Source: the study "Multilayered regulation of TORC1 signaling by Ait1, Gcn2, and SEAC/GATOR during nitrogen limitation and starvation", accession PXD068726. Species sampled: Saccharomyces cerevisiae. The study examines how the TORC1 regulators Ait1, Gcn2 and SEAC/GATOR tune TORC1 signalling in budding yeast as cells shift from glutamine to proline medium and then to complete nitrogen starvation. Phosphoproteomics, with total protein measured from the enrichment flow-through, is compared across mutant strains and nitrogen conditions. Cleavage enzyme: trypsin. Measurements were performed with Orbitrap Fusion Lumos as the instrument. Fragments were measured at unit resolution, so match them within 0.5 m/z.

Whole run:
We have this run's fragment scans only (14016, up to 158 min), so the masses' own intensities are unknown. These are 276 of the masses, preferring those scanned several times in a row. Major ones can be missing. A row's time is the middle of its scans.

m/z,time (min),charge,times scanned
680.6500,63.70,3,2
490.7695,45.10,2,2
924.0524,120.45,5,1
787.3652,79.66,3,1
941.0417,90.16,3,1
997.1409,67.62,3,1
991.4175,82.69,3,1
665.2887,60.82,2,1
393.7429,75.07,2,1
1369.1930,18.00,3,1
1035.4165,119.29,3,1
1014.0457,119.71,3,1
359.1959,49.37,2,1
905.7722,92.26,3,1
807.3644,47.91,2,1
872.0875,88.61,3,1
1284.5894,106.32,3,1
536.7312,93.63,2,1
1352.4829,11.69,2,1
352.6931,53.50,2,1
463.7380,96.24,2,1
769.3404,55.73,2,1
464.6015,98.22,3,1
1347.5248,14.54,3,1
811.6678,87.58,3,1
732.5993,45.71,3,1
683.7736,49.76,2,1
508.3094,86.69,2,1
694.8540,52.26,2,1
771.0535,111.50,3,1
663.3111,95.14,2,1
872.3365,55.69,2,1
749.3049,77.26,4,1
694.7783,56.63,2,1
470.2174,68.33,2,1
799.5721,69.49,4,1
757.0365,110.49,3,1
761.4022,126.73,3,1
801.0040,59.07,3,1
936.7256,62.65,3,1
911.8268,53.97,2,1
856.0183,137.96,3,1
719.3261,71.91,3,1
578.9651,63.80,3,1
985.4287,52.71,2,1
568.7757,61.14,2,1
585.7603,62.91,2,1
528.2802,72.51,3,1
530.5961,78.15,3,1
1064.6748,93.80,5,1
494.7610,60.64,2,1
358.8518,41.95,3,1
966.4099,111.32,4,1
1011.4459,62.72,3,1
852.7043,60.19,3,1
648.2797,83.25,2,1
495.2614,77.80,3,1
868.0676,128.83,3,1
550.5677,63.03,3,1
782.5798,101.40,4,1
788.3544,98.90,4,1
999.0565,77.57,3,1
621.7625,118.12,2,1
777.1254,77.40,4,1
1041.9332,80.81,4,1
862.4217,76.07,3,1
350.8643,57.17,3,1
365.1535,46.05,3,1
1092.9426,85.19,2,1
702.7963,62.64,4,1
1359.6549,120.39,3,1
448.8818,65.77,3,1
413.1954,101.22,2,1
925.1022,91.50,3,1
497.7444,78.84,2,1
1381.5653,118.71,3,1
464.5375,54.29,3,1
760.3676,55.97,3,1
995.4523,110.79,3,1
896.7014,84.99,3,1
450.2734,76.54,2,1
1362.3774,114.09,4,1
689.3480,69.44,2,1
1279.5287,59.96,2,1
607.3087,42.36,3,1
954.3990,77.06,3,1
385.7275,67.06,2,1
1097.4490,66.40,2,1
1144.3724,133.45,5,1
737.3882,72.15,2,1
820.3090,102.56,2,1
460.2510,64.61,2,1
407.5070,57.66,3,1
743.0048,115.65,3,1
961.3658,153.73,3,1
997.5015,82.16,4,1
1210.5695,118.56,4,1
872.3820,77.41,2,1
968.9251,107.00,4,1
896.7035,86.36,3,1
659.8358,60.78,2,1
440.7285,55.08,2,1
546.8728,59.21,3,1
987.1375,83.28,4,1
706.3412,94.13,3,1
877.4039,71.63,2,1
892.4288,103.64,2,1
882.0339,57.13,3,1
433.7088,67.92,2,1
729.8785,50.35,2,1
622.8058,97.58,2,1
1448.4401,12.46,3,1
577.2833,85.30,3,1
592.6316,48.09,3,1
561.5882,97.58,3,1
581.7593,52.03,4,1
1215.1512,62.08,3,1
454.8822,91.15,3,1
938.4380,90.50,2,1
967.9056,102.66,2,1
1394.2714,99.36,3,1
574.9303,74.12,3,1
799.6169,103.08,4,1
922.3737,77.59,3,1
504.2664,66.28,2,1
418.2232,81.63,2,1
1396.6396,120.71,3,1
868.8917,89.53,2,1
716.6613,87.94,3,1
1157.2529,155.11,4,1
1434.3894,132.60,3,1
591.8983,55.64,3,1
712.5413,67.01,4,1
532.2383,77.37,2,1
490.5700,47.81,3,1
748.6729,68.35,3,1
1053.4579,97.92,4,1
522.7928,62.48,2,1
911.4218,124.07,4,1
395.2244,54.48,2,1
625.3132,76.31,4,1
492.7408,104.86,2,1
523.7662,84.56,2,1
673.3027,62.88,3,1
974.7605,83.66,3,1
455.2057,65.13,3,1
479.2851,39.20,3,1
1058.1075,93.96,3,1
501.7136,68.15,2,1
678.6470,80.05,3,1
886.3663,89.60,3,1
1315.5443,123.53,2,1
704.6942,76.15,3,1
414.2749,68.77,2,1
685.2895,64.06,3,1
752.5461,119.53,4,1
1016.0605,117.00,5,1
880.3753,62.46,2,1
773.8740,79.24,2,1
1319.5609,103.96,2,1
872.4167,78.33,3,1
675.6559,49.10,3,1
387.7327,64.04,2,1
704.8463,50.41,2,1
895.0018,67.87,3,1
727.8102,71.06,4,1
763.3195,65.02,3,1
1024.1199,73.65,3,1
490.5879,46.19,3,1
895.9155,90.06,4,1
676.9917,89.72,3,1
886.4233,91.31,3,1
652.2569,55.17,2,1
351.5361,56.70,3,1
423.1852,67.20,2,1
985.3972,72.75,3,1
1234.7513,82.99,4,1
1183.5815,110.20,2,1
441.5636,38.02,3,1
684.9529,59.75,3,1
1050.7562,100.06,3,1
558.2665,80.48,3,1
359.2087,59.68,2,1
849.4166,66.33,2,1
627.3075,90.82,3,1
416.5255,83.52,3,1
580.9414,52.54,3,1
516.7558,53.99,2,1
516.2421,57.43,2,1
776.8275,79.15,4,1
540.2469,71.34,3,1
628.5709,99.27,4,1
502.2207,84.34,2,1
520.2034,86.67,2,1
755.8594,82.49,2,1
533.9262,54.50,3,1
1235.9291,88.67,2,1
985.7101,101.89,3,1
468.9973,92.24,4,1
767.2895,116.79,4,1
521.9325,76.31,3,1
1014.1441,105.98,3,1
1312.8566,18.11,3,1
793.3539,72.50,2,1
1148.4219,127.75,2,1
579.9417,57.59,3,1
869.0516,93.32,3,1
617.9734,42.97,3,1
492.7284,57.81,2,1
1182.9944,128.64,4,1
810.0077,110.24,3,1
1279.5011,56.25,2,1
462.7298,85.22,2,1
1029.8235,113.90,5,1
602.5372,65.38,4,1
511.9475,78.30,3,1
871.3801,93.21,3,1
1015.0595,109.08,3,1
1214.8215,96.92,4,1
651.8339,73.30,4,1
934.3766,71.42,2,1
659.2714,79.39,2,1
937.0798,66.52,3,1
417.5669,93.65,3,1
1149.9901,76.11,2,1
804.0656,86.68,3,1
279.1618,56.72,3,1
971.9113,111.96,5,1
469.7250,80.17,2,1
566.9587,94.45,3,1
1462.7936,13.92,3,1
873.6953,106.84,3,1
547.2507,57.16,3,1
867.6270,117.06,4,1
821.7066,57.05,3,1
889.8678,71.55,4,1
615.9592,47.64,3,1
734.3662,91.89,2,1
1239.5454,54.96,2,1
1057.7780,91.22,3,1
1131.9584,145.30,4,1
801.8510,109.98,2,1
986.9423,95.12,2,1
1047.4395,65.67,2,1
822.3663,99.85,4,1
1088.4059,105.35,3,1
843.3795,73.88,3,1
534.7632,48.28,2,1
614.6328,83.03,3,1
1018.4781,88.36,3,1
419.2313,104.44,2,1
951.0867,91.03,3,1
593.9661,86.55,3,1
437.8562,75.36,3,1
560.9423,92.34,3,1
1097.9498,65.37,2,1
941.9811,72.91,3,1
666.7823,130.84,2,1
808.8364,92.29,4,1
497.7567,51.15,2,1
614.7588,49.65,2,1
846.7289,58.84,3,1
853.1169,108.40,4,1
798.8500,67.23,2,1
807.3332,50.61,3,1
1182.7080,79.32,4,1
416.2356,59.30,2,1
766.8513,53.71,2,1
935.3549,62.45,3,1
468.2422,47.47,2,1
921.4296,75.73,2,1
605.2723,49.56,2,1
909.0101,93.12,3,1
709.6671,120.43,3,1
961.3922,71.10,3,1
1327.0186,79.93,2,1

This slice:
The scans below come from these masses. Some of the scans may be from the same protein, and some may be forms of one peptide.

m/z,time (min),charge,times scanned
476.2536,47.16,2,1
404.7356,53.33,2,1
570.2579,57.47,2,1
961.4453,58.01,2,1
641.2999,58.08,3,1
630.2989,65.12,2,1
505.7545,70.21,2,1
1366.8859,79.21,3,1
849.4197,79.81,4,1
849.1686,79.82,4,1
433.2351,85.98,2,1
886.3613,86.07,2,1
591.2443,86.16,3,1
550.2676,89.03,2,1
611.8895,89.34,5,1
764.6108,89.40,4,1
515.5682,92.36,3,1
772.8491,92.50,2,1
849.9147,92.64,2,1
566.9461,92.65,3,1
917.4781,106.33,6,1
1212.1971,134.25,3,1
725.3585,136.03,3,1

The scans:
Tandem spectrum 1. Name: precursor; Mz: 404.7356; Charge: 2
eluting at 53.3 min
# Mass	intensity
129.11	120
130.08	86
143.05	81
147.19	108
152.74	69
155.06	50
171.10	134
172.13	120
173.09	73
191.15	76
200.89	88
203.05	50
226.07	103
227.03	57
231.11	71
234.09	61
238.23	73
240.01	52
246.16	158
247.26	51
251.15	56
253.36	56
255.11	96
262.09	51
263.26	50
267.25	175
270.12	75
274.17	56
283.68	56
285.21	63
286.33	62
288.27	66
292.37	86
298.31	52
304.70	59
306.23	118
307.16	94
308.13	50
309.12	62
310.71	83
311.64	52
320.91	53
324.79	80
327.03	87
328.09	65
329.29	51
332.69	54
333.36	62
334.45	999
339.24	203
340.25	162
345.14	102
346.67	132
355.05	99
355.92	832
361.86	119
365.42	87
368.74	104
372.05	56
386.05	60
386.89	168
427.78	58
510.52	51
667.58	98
Putative peptide: LGYEKAK (confidence 30%); alternatively GIFEKSK (confidence 5%)
Protein: Sporulation-specific glucan 1,3-beta-glucosidase (SPR1, P32603), if the peptide is right
Peak assignments (top candidate): 147.19 is y1 | 171.10 is b2 | 306.23 is a3 | 334.45 is b3

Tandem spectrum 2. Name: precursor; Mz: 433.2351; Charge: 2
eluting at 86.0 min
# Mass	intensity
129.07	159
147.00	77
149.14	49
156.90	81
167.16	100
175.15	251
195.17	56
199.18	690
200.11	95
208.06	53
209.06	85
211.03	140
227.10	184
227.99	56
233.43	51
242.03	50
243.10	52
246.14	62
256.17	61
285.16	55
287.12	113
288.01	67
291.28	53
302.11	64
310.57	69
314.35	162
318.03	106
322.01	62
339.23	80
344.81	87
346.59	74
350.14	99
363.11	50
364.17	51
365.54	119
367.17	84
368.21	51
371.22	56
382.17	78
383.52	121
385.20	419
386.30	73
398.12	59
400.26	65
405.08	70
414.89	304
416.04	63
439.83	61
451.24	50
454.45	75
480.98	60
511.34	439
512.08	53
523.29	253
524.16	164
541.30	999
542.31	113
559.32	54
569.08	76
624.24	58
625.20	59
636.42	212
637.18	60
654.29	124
Putative peptide: LLSS(ph)PLR (confidence 95%); alternatively LLS(ph)SPLR (confidence 5%)
Protein: Protein NBA1 (NBA1, Q08229)
Peak assignments (top candidate): 175.15 is y1 | 199.18 is a2 | 209.06 is b2-H2O | 227.10 is b2 | 314.35 is b3 | 367.17 is y3-H2O | 385.20 is y3 | 386.30 is y3 M+1 | 541.30 is y5-H3PO4 | 542.31 is y5-H3PO4 M+1 | 654.29 is y6-H3PO4

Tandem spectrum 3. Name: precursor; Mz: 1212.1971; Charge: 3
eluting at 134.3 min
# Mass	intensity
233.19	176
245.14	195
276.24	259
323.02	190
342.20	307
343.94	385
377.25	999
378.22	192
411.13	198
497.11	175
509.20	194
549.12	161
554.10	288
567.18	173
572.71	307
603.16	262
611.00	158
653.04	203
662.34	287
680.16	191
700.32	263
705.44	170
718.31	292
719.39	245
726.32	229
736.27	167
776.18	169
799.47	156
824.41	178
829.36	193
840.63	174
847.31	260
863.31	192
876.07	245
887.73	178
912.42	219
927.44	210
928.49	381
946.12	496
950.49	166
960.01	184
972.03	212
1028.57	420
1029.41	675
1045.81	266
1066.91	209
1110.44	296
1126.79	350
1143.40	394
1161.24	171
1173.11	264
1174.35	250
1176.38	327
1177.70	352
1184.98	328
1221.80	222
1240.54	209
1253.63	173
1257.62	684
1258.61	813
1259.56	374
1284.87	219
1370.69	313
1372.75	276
Putative peptide: GNNNNSIDDINTQPDEFNDFLNDTSNSFDTTR (confidence 90%)
Protein: ADP-ribosylation factor GTPase-activating protein GLO3 (GLO3, P38682)
Peak assignments: 276.24 is y2 | 377.25 is y3 | 378.22 is y3 M+1 | 726.32 is y6 | 829.36 is b8 | 927.44 is y8 | 1028.57 is y9 | 1143.40 is y10 | 1173.11 is y20-H2O++ | 1240.54 is y11-NH3 | 1257.62 is y11 | 1370.69 is y12

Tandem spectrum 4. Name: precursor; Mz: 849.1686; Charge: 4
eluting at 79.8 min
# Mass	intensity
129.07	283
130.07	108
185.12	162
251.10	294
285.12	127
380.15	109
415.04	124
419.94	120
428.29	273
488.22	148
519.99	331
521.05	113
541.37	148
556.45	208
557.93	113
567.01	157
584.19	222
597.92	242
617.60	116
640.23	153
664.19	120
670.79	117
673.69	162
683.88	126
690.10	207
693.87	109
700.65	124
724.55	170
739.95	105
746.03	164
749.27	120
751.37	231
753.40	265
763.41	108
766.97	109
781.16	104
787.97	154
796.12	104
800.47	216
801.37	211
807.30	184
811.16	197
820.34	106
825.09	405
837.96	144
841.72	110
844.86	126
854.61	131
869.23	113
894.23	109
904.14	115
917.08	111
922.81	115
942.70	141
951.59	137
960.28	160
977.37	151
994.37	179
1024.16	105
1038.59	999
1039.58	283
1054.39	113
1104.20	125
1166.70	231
Putative peptide: HLSDNQS(ph)TKS(ph)NTNADEIVIKPVTNAKPVGR (confidence 15%); alternatively HLS(ph)DNQSTKS(ph)NTNADEIVIKPVTNAKPVGR (confidence 10%); alternatively HLSDNQS(ph)TKSNT(ph)NADEIVIKPVTNAKPVGR (confidence 10%); alternatively HLSDNQST(ph)KS(ph)NTNADEIVIKPVTNAKPVGR (confidence 10%)
Protein: Protein NBA1 (NBA1, Q08229), if the peptide is right
Peak assignments (top candidate): 251.10 is b2 | 428.29 is y4 | 519.99 is y10++ | 556.45 is y5 | 690.10 is y13++ | 811.16 is y15++ or y22+++ | 825.09 is precursor-H3PO4++++ | 904.14 is y17++ | 1038.59 is y10 | 1039.58 is y10 M+1 | 1166.70 is y11

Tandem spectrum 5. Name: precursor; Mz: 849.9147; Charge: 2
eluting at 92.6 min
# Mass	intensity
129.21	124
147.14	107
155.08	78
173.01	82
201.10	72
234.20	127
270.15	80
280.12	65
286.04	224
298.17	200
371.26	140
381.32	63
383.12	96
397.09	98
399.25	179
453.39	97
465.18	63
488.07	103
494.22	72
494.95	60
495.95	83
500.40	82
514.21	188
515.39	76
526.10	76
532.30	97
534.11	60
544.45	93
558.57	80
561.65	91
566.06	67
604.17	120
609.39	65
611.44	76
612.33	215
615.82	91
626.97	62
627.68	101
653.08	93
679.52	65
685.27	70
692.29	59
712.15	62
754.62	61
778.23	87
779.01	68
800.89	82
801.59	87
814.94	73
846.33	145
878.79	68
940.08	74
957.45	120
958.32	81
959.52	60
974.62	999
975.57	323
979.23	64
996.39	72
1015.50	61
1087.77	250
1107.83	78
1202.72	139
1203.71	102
Putative peptide: T(ph)DSIDIPVRQPYSK (confidence 70%); alternatively TDS(ph)IDIPVRQPYSK (confidence 30%)
Protein: SNF1 protein kinase subunit beta-1 (SIP1, P32578)
Peak assignments (top candidate): 129.21 is y1-H2O | 147.14 is y1 | 234.20 is y2 | 280.12 is b2-NH3 | 286.04 is b3-H3PO4 | 399.25 is b4-H3PO4 | 488.07 is y8++ | 494.22 is y4 | 514.21 is b5-H3PO4 | 515.39 is b5-H3PO4 M+1 | 544.45 is y9++ | 612.33 is b5 | 800.89 is precursor-H3PO4++ | 974.62 is y8 | 975.57 is y8 M+1 | 1087.77 is y9 | 1202.72 is y10 | 1203.71 is y10 M+1

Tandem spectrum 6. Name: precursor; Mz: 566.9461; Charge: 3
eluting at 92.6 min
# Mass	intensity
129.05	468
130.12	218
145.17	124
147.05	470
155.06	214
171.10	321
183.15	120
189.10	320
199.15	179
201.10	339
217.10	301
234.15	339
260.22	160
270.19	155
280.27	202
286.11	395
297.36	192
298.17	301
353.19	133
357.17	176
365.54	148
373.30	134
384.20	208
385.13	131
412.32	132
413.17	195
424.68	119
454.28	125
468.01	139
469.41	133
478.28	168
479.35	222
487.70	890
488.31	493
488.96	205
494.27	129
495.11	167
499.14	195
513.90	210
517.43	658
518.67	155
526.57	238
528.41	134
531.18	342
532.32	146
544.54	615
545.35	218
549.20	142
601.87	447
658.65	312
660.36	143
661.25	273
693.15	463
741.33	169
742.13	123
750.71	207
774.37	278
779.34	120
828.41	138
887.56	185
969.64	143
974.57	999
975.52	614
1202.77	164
Putative peptide: TDS(ph)IDIPVRQPYSK (confidence 90%); alternatively T(ph)DSIDIPVRQPYSK (confidence 10%)
Protein: SNF1 protein kinase subunit beta-1 (SIP1, P32578)
Peak assignments (top candidate): 129.05 is y1-H2O | 147.05 is y1 | 189.10 is a2 | 199.15 is b2-H2O or y3++ | 217.10 is b2 | 234.15 is y2 | 286.11 is b3-H3PO4 | 384.20 is b3 | 487.70 is y8++ | 494.27 is y4 | 495.11 is y12+++ | 544.54 is y9++ | 601.87 is y10++ | 658.65 is y11++ | 693.15 is y12-H3PO4++ | 750.71 is y13-H3PO4++ | 974.57 is y8 | 975.52 is y8 M+1 | 1202.77 is y10

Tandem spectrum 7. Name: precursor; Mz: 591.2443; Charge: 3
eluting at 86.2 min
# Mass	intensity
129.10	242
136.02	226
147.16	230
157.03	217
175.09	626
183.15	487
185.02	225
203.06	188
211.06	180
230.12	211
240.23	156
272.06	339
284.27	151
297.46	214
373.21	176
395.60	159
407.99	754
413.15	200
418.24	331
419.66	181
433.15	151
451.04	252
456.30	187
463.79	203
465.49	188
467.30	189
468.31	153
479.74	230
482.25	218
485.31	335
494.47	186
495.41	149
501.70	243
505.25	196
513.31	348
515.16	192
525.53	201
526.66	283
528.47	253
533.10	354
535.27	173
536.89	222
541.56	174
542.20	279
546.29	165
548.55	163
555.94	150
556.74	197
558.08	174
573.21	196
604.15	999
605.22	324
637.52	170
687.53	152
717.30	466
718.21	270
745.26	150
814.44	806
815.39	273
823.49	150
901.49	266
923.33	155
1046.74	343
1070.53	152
Putative peptide: DSSDEAS(ph)VSPIADNER (confidence 75%); alternatively DSS(ph)DEASVSPIADNER (confidence 10%); alternatively DSSDEASVS(ph)PIADNER (confidence 10%)
Protein: Vacuolar protein 8 (VAC8, P39968)
Peak assignments (top candidate): 175.09 is y1 | 185.02 is b2-H2O | 203.06 is b2 | 272.06 is b3-H2O | 407.99 is y7++ | 418.24 is y3 | 528.47 is b10++ | 533.10 is y4 | 535.27 is y10-H3PO4++ | 604.15 is y5 | 717.30 is y6 | 718.21 is y6 M+1 | 814.44 is y7 | 815.39 is y7 M+1 | 901.49 is y8

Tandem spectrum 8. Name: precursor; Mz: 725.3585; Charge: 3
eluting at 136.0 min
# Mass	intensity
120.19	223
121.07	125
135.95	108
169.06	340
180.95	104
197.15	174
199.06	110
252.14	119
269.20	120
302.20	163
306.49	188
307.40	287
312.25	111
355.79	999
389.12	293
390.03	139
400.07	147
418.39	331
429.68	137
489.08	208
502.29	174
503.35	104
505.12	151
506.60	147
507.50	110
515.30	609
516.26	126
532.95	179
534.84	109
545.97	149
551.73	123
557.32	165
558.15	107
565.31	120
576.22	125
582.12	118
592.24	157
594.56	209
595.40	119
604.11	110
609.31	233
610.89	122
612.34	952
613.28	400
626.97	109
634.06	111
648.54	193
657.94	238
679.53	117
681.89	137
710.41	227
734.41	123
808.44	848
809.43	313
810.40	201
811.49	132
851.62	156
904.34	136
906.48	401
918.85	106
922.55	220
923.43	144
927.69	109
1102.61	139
Putative peptide: YPYQLSVAPTFPVPPSSS(ph)R picked at isotope +1 (confidence 45%); alternatively YPYQLSVAPTFPVPPSS(ph)SR picked at isotope +1 (confidence 20%); alternatively YPYQLSVAPTFPVPPS(ph)SSR picked at isotope +1 (confidence 20%)
Protein: Protein STE12 (STE12, P13574)
Peak assignments (top candidate): 120.19 is immonium F | 355.79 is y6++ | 418.39 is y4-H3PO4 | 515.30 is y5-H3PO4 | 516.26 is y4 | 612.34 is y6-H3PO4 | 613.28 is y5 | 710.41 is y6 | 734.41 is b6-H2O | 808.44 is y8-H3PO4 | 809.43 is y7 | 810.40 is y7 M+1 | 851.62 is b7 | 906.48 is y8 | 922.55 is b8 | 923.43 is b8 M+1 | 1102.61 is b10-H2O

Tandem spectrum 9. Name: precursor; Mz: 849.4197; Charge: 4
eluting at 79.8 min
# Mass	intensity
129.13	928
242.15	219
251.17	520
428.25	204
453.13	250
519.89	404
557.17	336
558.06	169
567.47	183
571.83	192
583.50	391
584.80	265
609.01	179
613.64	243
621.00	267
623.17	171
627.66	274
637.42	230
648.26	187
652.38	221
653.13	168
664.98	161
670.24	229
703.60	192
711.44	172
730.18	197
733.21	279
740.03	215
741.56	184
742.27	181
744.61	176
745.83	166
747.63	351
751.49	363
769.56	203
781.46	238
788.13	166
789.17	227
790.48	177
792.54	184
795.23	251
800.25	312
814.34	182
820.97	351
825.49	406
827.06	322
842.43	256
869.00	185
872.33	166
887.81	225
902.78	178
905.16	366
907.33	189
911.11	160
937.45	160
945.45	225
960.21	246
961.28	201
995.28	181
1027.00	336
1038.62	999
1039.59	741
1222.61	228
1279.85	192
Putative peptide: HLSDNQS(ph)T(ph)KSNTNADEIVIKPVTNAKPVGR picked at isotope +1 (confidence 25%); alternatively HLSDNQS(ph)TKS(ph)NTNADEIVIKPVTNAKPVGR picked at isotope +1 (confidence 20%); alternatively HLSDNQS(ph)TKSNT(ph)NADEIVIKPVTNAKPVGR picked at isotope +1 (confidence 10%); alternatively HLSDNQST(ph)KS(ph)NTNADEIVIKPVTNAKPVGR picked at isotope +1 (confidence 10%)
Protein: Protein NBA1 (NBA1, Q08229), if the peptide is right
Peak assignments (top candidate): 251.17 is b2 | 428.25 is y4 | 453.13 is b4 | 519.89 is y10++ | 741.56 is y7 | 825.49 is y8-NH3 | 842.43 is y8 | 869.00 is y16++ | 887.81 is b15++ | 902.78 is b16-H3PO4++ | 945.45 is b8-H3PO4 | 1038.62 is y10 | 1039.59 is y10 M+1 | 1279.85 is y12

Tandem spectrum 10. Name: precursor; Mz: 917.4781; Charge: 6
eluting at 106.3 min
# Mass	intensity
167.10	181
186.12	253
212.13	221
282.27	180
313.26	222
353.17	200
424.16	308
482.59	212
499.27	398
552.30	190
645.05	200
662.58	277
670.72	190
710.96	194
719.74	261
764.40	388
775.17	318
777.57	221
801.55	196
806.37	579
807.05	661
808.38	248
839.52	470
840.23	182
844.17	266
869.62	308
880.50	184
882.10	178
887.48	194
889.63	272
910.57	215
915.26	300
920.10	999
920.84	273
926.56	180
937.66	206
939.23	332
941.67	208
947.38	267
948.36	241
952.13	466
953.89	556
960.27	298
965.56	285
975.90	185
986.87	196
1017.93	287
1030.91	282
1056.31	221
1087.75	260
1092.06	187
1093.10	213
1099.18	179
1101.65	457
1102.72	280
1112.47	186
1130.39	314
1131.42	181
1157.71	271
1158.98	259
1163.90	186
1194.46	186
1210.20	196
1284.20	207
Putative peptide: unknown

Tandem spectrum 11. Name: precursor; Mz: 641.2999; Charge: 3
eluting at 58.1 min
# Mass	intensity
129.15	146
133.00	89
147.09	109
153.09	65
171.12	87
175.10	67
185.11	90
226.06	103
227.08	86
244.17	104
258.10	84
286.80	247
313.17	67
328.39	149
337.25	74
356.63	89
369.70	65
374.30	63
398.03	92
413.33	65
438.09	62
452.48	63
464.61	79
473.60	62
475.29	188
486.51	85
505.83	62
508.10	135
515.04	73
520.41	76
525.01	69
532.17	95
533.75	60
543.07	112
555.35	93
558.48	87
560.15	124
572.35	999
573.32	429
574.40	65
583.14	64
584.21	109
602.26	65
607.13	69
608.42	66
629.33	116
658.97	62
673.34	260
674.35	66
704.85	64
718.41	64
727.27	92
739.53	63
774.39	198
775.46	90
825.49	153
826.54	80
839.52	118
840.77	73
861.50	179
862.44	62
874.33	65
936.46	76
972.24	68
Putative peptide: KQSS(ph)FSTGSASTTPTQAR (confidence 35%); alternatively KQS(ph)SFSTGSASTTPTQAR (confidence 25%); alternatively KQSSFS(ph)TGSASTTPTQAR (confidence 15%); alternatively KQSSFSTGS(ph)ASTTPTQAR (confidence 10%)
Protein: RHO1 GDP-GTP exchange protein 2 (ROM2, P51862)
Peak assignments (top candidate): 129.15 is b2++ | 175.10 is y1 | 286.80 is y5++ | 337.25 is y6++ | 374.30 is y3 | 413.33 is b4-H3PO4 | 475.29 is y4 | 555.35 is y5-NH3 | 572.35 is y5 | 573.32 is y5 M+1 | 673.34 is y6 | 674.35 is y6 M+1 | 727.27 is b6-H2O | 774.39 is y7 | 775.46 is y7 M+1 | 825.49 is b17-H3PO4++ | 861.50 is y8 | 862.44 is y8 M+1 | 874.33 is b17++

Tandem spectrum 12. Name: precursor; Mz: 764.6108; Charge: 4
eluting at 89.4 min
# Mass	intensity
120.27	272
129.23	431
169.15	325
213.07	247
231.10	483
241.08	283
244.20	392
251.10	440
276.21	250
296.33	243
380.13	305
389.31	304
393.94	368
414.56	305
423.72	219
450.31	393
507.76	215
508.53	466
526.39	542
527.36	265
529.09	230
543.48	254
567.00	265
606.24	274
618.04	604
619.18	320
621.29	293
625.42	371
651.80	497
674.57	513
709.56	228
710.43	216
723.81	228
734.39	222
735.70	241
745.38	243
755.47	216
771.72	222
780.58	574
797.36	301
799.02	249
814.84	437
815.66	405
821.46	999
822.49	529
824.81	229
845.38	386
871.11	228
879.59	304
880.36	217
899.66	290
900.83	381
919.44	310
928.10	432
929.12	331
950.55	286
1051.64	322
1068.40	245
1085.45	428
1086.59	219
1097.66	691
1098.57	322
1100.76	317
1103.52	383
Putative peptide: EETKKEGDDAPES(ph)PDIHFEPVVHLEK (confidence 98%)
Protein: Ran-specific GTPase-activating protein 1 (YRB1, P41920)
Peak assignments: 120.27 is immonium F | 231.10 is a2 | 241.08 is b2-H2O | 276.21 is y2 | 389.31 is y3 | 526.39 is y4 | 618.04 is y10++ | 625.42 is y5 | 651.80 is y16+++ | 674.57 is y11++ | 745.38 is b6 | 780.58 is y13++ | 797.36 is b14++ | 821.46 is y7 | 822.49 is y7 M+1 | 879.59 is y15-H3PO4++ | 899.66 is y23+++ | 950.55 is y8 | 1097.66 is y9 | 1098.57 is y9 M+1 | 1103.52 is b10

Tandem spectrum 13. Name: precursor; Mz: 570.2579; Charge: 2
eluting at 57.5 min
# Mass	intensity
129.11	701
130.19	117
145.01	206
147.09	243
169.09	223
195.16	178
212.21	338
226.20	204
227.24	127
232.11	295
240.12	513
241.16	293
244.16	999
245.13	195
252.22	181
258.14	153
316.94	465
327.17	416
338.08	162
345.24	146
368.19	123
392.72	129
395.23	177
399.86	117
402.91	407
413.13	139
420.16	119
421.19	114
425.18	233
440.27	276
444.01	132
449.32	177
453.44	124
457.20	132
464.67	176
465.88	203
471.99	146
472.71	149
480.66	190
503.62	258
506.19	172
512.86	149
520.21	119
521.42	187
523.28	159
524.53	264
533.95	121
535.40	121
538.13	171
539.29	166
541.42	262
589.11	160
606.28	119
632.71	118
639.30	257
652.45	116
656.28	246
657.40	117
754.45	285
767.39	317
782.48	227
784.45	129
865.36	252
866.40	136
Putative peptide: EQQDTLT(ph)PK (confidence 98%)
Protein: ADP-ribosylation factor GTPase-activating protein GLO3 (GLO3, P38682)
Peak assignments: 129.11 is y1-H2O | 147.09 is y1 | 226.20 is y2-H2O | 240.12 is b2-H2O | 244.16 is y2 | 258.14 is b2 | 327.17 is y3-H3PO4 | 368.19 is b3-H2O | 425.18 is y3 | 440.27 is y4-H3PO4 | 520.21 is y4-H2O | 521.42 is precursor-H3PO4++ | 538.13 is y4 | 541.42 is y5-H3PO4 | 639.30 is y5 | 656.28 is y6-H3PO4 | 657.40 is y6-H3PO4 M+1 | 754.45 is y6 | 784.45 is y7-H3PO4 | 865.36 is y7-NH3 | 866.40 is y7-NH3 M+1

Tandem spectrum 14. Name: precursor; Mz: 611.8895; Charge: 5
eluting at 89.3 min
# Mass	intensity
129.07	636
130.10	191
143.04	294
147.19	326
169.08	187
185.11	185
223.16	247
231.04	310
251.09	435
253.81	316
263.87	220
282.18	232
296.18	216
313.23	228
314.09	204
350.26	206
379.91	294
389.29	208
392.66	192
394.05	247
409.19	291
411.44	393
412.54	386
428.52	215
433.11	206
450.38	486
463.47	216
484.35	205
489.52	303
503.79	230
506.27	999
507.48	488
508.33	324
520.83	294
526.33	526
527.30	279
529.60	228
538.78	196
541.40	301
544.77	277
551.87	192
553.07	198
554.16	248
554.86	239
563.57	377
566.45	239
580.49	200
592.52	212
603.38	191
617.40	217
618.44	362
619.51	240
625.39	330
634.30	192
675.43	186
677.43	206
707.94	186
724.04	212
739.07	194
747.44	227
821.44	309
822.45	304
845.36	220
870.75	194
Putative peptide: EETKKEGDDAPES(ph)PDIHFEPVVHLEK (confidence 50%); alternatively EET(ph)KKEGDDAPESPDIHFEPVVHLEK (confidence 40%)
Protein: Ran-specific GTPase-activating protein 1 (YRB1, P41920)
Peak assignments (top candidate): 129.07 is y1-H2O | 147.19 is y1 | 231.04 is a2 | 263.87 is y4++ | 313.23 is y5++ | 389.29 is y3 | 411.44 is y7++ | 526.33 is y4 | 592.52 is precursor-H3PO4^5 | 625.39 is y5 | 821.44 is y7

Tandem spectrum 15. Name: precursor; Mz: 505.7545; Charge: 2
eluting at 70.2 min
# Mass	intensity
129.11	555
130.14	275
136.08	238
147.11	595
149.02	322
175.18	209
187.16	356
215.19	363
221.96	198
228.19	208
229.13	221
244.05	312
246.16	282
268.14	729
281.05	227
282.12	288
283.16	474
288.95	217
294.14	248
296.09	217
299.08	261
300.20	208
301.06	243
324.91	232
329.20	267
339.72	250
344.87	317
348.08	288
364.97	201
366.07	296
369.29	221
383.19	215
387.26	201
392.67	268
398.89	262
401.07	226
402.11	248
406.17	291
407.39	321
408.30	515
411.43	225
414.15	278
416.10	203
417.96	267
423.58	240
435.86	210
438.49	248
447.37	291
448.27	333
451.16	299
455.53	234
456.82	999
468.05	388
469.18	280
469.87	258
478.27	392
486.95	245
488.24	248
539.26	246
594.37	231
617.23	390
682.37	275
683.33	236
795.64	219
Putative peptide: KAEKPET(ph)K (confidence 50%); alternatively LTEQKS(ph)PK (confidence 10%)
Protein: Ran-specific GTPase-activating protein 1 (YRB1, P41920), if the peptide is right
Peak assignments (top candidate): 147.11 is y1 | 301.06 is a3 | 406.17 is y6++

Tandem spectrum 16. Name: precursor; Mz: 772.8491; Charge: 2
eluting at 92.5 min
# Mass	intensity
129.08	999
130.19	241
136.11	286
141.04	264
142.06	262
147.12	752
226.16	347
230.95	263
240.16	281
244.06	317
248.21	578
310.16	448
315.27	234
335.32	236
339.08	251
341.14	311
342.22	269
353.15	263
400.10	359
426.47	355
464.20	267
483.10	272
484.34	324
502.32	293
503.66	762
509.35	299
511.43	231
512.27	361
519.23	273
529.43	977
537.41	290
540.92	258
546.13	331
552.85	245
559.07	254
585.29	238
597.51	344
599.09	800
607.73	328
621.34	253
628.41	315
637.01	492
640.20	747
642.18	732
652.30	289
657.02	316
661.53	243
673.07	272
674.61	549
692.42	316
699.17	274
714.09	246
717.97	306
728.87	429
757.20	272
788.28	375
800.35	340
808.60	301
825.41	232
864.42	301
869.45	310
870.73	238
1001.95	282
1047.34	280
Putative peptide: SSS(ph)VHS(ph)ASLPALTK (confidence 60%); alternatively S(ph)SSVHS(ph)ASLPALTK (confidence 20%); alternatively SS(ph)SVHS(ph)ASLPALTK (confidence 15%)
Protein: SNF1 protein kinase subunit beta-1 (SIP1, P32578)
Peak assignments (top candidate): 129.08 is y1-H2O | 147.12 is y1 or a2 | 244.06 is b3-H3PO4 | 248.21 is y2 | 484.34 is y9++ | 511.43 is y5-H2O | 529.43 is y5 | 552.85 is y10++ | 637.01 is y12-H3PO4++ | 642.18 is y6 | 800.35 is y8 | 869.45 is y9-H3PO4

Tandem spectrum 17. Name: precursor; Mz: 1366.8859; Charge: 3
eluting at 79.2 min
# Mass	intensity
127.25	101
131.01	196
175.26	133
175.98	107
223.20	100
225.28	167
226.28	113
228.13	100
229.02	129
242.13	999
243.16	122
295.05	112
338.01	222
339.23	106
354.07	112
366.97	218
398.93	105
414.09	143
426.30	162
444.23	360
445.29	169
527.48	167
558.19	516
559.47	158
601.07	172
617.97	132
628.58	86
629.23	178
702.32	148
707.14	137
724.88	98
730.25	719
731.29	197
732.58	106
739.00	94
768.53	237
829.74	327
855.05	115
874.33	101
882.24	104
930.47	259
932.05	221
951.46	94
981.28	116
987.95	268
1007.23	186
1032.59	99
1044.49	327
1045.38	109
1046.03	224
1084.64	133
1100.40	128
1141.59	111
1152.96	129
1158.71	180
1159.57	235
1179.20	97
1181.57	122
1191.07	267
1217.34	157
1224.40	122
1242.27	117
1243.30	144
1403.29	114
Putative peptide: LQINDS(ph)DNDNDDNNNDNNKGDGNDDDNNTVTANPTAR (confidence 90%)
Protein: Uncharacterized protein YJR012C (YJR012C, P47087)
Peak assignments: 175.26 is y1 | 228.13 is y2-H2O | 229.02 is y2-NH3 | 242.13 is b2 | 426.30 is y4-H2O | 444.23 is y4 | 558.19 is y5 | 629.23 is y6 | 730.25 is y7 | 731.29 is y7 M+1 | 829.74 is y8 | 930.47 is y9 | 987.95 is y19++ | 1044.49 is y10 | 1045.38 is y10 M+1 | 1141.59 is y11-NH3 | 1158.71 is y11 | 1159.57 is y22++

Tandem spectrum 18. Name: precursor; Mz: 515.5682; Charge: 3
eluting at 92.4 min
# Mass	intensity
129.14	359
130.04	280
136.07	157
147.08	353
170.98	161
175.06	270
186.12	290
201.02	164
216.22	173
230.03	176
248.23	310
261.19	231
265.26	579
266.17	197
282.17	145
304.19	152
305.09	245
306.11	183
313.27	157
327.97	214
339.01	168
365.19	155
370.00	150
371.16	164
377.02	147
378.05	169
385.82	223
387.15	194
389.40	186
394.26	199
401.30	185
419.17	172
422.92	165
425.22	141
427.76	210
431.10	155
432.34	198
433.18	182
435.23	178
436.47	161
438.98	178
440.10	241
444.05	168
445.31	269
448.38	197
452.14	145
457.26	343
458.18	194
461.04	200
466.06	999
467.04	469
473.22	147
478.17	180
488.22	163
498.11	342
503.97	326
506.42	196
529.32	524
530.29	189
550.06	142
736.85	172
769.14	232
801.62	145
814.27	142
Putative peptide: SSS(ph)VHS(ph)ASLPALTK (confidence 40%); alternatively SSS(ph)VHSAS(ph)LPALTK (confidence 25%); alternatively SS(ph)SVHS(ph)ASLPALTK (confidence 10%); alternatively SSSVHS(ph)AS(ph)LPALTK (confidence 10%)
Protein: SNF1 protein kinase subunit beta-1 (SIP1, P32578)
Peak assignments (top candidate): 129.14 is y1-H2O | 147.08 is y1 | 175.06 is b2 | 248.23 is y2 | 265.26 is y5++ | 365.19 is y7++ | 432.34 is y4 | 452.14 is b8++ | 503.97 is y10-H3PO4++ | 529.32 is y5 | 530.29 is y5 M+1

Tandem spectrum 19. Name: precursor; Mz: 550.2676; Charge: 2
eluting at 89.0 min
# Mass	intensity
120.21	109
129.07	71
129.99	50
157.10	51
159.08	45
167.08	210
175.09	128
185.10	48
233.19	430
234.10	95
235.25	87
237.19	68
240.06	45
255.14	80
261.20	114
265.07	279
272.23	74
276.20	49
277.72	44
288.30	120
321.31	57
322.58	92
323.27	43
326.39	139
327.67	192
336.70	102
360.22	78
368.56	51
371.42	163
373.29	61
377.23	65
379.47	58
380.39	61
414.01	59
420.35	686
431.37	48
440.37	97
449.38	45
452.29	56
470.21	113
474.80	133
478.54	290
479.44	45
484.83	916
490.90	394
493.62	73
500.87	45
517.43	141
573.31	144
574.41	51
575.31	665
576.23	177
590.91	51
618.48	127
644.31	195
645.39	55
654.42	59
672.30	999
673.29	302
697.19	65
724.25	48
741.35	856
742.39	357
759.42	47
Putative peptide: LFPS(ph)PTTTR (confidence 99%)
Protein: Protein NBA1 (NBA1, Q08229)
Peak assignments: 120.21 is immonium F | 157.10 is y1-H2O | 175.09 is y1 | 233.19 is a2 | 261.20 is b2 | 276.20 is y2 | 288.30 is y5++ | 360.22 is y3-NH3 | 377.23 is y3 | 420.35 is y7++ | 575.31 is y5 | 576.23 is y5 M+1 | 644.31 is y6-H3PO4 | 645.39 is y6-H3PO4 M+1 | 724.25 is y6-H2O | 741.35 is y7-H3PO4 | 742.39 is y6

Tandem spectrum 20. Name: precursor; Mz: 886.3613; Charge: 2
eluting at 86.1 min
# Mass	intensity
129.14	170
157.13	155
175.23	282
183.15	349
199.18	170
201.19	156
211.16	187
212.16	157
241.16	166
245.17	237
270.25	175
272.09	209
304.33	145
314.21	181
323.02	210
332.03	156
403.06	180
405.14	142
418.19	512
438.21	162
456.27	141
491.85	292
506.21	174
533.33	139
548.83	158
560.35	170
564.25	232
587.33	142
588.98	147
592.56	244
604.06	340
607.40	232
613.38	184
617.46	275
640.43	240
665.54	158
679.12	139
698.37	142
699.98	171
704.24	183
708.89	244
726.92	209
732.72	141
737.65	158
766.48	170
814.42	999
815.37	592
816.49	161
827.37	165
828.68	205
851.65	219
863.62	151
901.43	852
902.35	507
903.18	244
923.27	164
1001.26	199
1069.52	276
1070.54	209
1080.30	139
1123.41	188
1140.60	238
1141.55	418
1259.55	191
Putative peptide: DSSDEAS(ph)VSPIADNER (confidence 85%); alternatively DSSDEASVS(ph)PIADNER (confidence 15%)
Protein: Vacuolar protein 8 (VAC8, P39968)
Peak assignments (top candidate): 157.13 is y1-H2O | 175.23 is y1 | 272.09 is b3-H2O | 405.14 is b4 | 418.19 is y3 | 506.21 is a5 | 533.33 is y4 | 587.33 is y5-NH3 or b6-H2O | 604.06 is y5 | 814.42 is y7 | 815.37 is y7 M+1 | 901.43 is y8 | 902.35 is y8 M+1 | 1069.52 is y10-H3PO4 | 1140.60 is y11-H3PO4 | 1141.55 is b12-H3PO4

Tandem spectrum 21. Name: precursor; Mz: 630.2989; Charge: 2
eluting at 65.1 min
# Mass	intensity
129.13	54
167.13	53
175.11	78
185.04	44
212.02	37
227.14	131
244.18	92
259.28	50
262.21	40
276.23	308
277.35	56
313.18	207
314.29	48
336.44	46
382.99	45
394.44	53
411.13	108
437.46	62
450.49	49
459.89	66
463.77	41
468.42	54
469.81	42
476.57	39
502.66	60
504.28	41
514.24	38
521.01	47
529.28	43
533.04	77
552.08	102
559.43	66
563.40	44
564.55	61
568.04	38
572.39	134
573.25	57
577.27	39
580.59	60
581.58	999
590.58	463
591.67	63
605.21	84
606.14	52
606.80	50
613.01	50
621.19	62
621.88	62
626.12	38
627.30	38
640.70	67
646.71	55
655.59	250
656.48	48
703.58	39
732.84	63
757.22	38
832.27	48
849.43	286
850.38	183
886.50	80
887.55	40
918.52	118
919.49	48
Putative peptide: SRS(ph)PFTVETR (confidence 99%)
Protein: Pre-mRNA-splicing factor CWC22 (CWC22, P53333)
Peak assignments: 175.11 is y1 | 227.14 is b2-NH3 | 244.18 is b2 | 276.23 is y2 | 313.18 is b3-H3PO4 | 411.13 is b3 | 504.28 is y4 | 581.58 is precursor-H3PO4++ | 605.21 is y5 | 849.43 is y7 | 850.38 is y7 M+1 | 886.50 is b8-H3PO4 | 887.55 is b8-H3PO4 M+1 | 918.52 is y8-H3PO4 | 919.49 is y8-H3PO4 M+1

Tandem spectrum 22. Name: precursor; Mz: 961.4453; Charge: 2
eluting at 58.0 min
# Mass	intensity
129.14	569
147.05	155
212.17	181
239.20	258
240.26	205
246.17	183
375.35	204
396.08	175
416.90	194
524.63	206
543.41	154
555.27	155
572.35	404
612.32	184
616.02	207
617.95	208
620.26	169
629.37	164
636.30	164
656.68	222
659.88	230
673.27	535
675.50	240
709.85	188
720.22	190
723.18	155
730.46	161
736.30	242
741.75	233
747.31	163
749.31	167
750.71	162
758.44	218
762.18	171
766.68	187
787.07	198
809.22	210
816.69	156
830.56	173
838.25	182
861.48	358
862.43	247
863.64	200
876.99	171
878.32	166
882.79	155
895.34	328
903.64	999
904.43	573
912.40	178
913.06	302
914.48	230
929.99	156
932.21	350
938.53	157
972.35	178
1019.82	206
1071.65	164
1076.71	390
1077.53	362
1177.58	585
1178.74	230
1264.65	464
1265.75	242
Putative peptide: KQS(ph)SFSTGSASTTPTQAR (confidence 65%); alternatively KQSS(ph)FSTGSASTTPTQAR (confidence 30%)
Protein: RHO1 GDP-GTP exchange protein 2 (ROM2, P51862)
Peak assignments (top candidate): 239.20 is b2-H2O | 246.17 is y2 | 396.08 is a3 | 555.27 is y5-NH3 | 572.35 is y5 | 673.27 is y6 | 675.50 is b14-H3PO4++ | 861.48 is y8 | 862.43 is y8 M+1 | 903.64 is b8 | 912.40 is precursor-H3PO4++ | 914.48 is y9-H2O | 932.21 is y9 | 972.35 is b9-H2O | 1076.71 is y11 | 1177.58 is y12 | 1178.74 is y12 M+1 | 1264.65 is y13 | 1265.75 is y13 M+1

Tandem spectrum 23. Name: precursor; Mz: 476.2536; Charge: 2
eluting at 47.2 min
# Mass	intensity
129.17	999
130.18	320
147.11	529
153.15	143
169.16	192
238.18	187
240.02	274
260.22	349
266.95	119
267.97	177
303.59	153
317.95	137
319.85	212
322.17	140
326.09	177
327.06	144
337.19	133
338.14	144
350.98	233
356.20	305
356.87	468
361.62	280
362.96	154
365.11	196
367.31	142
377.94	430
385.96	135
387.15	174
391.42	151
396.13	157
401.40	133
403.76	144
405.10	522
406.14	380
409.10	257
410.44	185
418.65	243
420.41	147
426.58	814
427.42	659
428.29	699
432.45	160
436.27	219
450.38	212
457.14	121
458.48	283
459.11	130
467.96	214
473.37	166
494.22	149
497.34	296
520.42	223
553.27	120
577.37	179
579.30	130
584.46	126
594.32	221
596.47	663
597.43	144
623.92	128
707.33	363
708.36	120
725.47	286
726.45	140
Putative peptide: KEVS(ph)PALK (confidence 99%)
Protein: Protein LAS1 (LAS1, P36146)
Peak assignments: 129.17 is y1-H2O | 147.11 is y1 | 240.02 is b2-H2O | 260.22 is y2 | 428.29 is y4 | 497.34 is y5-H3PO4 | 594.32 is b6-H3PO4 | 596.47 is y6-H3PO4 | 597.43 is y6-H3PO4 M+1 | 707.33 is b7-H3PO4 | 708.36 is b7-H3PO4 M+1 | 725.47 is y7-H3PO4 | 726.45 is y7-H3PO4 M+1

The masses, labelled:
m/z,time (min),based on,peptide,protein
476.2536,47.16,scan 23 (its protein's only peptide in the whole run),KEVS(ph)PALK,LAS1 (rests on one peptide)
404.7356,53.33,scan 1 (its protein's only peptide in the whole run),LGYEKAK (only a guess),"SPR1, if the peptide is right (rests on one peptide)"
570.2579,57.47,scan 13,EQQDTLT(ph)PK,GLO3
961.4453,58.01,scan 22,KQS(ph)SFSTGSASTTPTQAR (site uncertain),ROM2
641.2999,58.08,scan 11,KQSS(ph)FSTGSASTTPTQAR (site uncertain),ROM2
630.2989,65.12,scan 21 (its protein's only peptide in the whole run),SRS(ph)PFTVETR,CWC22 (rests on one peptide)
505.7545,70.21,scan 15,KAEKPET(ph)K (only a guess),"YRB1, if the peptide is right"
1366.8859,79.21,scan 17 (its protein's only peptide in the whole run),LQINDS(ph)DNDNDDNNNDNNKGDGNDDDNNTVTANPTAR,YJR012C (rests on one peptide)
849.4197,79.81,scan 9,HLSDNQS(ph)T(ph)KSNTNADEIVIKPVTNAKPVGR picked at isotope +1 (only a guess),"NBA1, if the peptide is right"
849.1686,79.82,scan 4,HLSDNQS(ph)TKS(ph)NTNADEIVIKPVTNAKPVGR (only a guess),"NBA1, if the peptide is right"
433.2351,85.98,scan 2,LLSS(ph)PLR (site uncertain),NBA1
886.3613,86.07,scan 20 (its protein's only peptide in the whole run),DSSDEAS(ph)VSPIADNER (site uncertain),VAC8 (rests on one peptide)
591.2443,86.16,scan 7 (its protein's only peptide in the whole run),DSSDEAS(ph)VSPIADNER (site uncertain),VAC8 (rests on one peptide)
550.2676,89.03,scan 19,LFPS(ph)PTTTR,NBA1
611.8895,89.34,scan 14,EETKKEGDDAPES(ph)PDIHFEPVVHLEK (site uncertain),YRB1
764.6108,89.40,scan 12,EETKKEGDDAPES(ph)PDIHFEPVVHLEK,YRB1
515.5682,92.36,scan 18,SSS(ph)VHS(ph)ASLPALTK (site uncertain),SIP1
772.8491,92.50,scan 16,SSS(ph)VHS(ph)ASLPALTK (site uncertain),SIP1
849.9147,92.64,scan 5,T(ph)DSIDIPVRQPYSK (site uncertain),SIP1
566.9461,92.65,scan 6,TDS(ph)IDIPVRQPYSK (site uncertain),SIP1
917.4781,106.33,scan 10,no label,-
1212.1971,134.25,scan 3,GNNNNSIDDINTQPDEFNDFLNDTSNSFDTTR,GLO3
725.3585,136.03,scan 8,YPYQLSVAPTFPVPPSSS(ph)R picked at isotope +1 (site uncertain),STE12

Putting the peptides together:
- Scans 2 and 19: 2 peptides of Protein NBA1 (NBA1, Q08229). These scans cover residues 35-43 and 191-197 of its 501 residues. Scans 4 and 9 may belong here too.
- Scans 3 and 13: 2 peptides of ADP-ribosylation factor GTPase-activating protein GLO3 (GLO3, P38682). These scans cover residues 301-332 and 334-342 of its 493 residues.
- Scans 5, 6, 16 and 18: 2 peptides of SNF1 protein kinase subunit beta-1 (SIP1, P32578). These scans cover residues 204-231 of its 815 residues.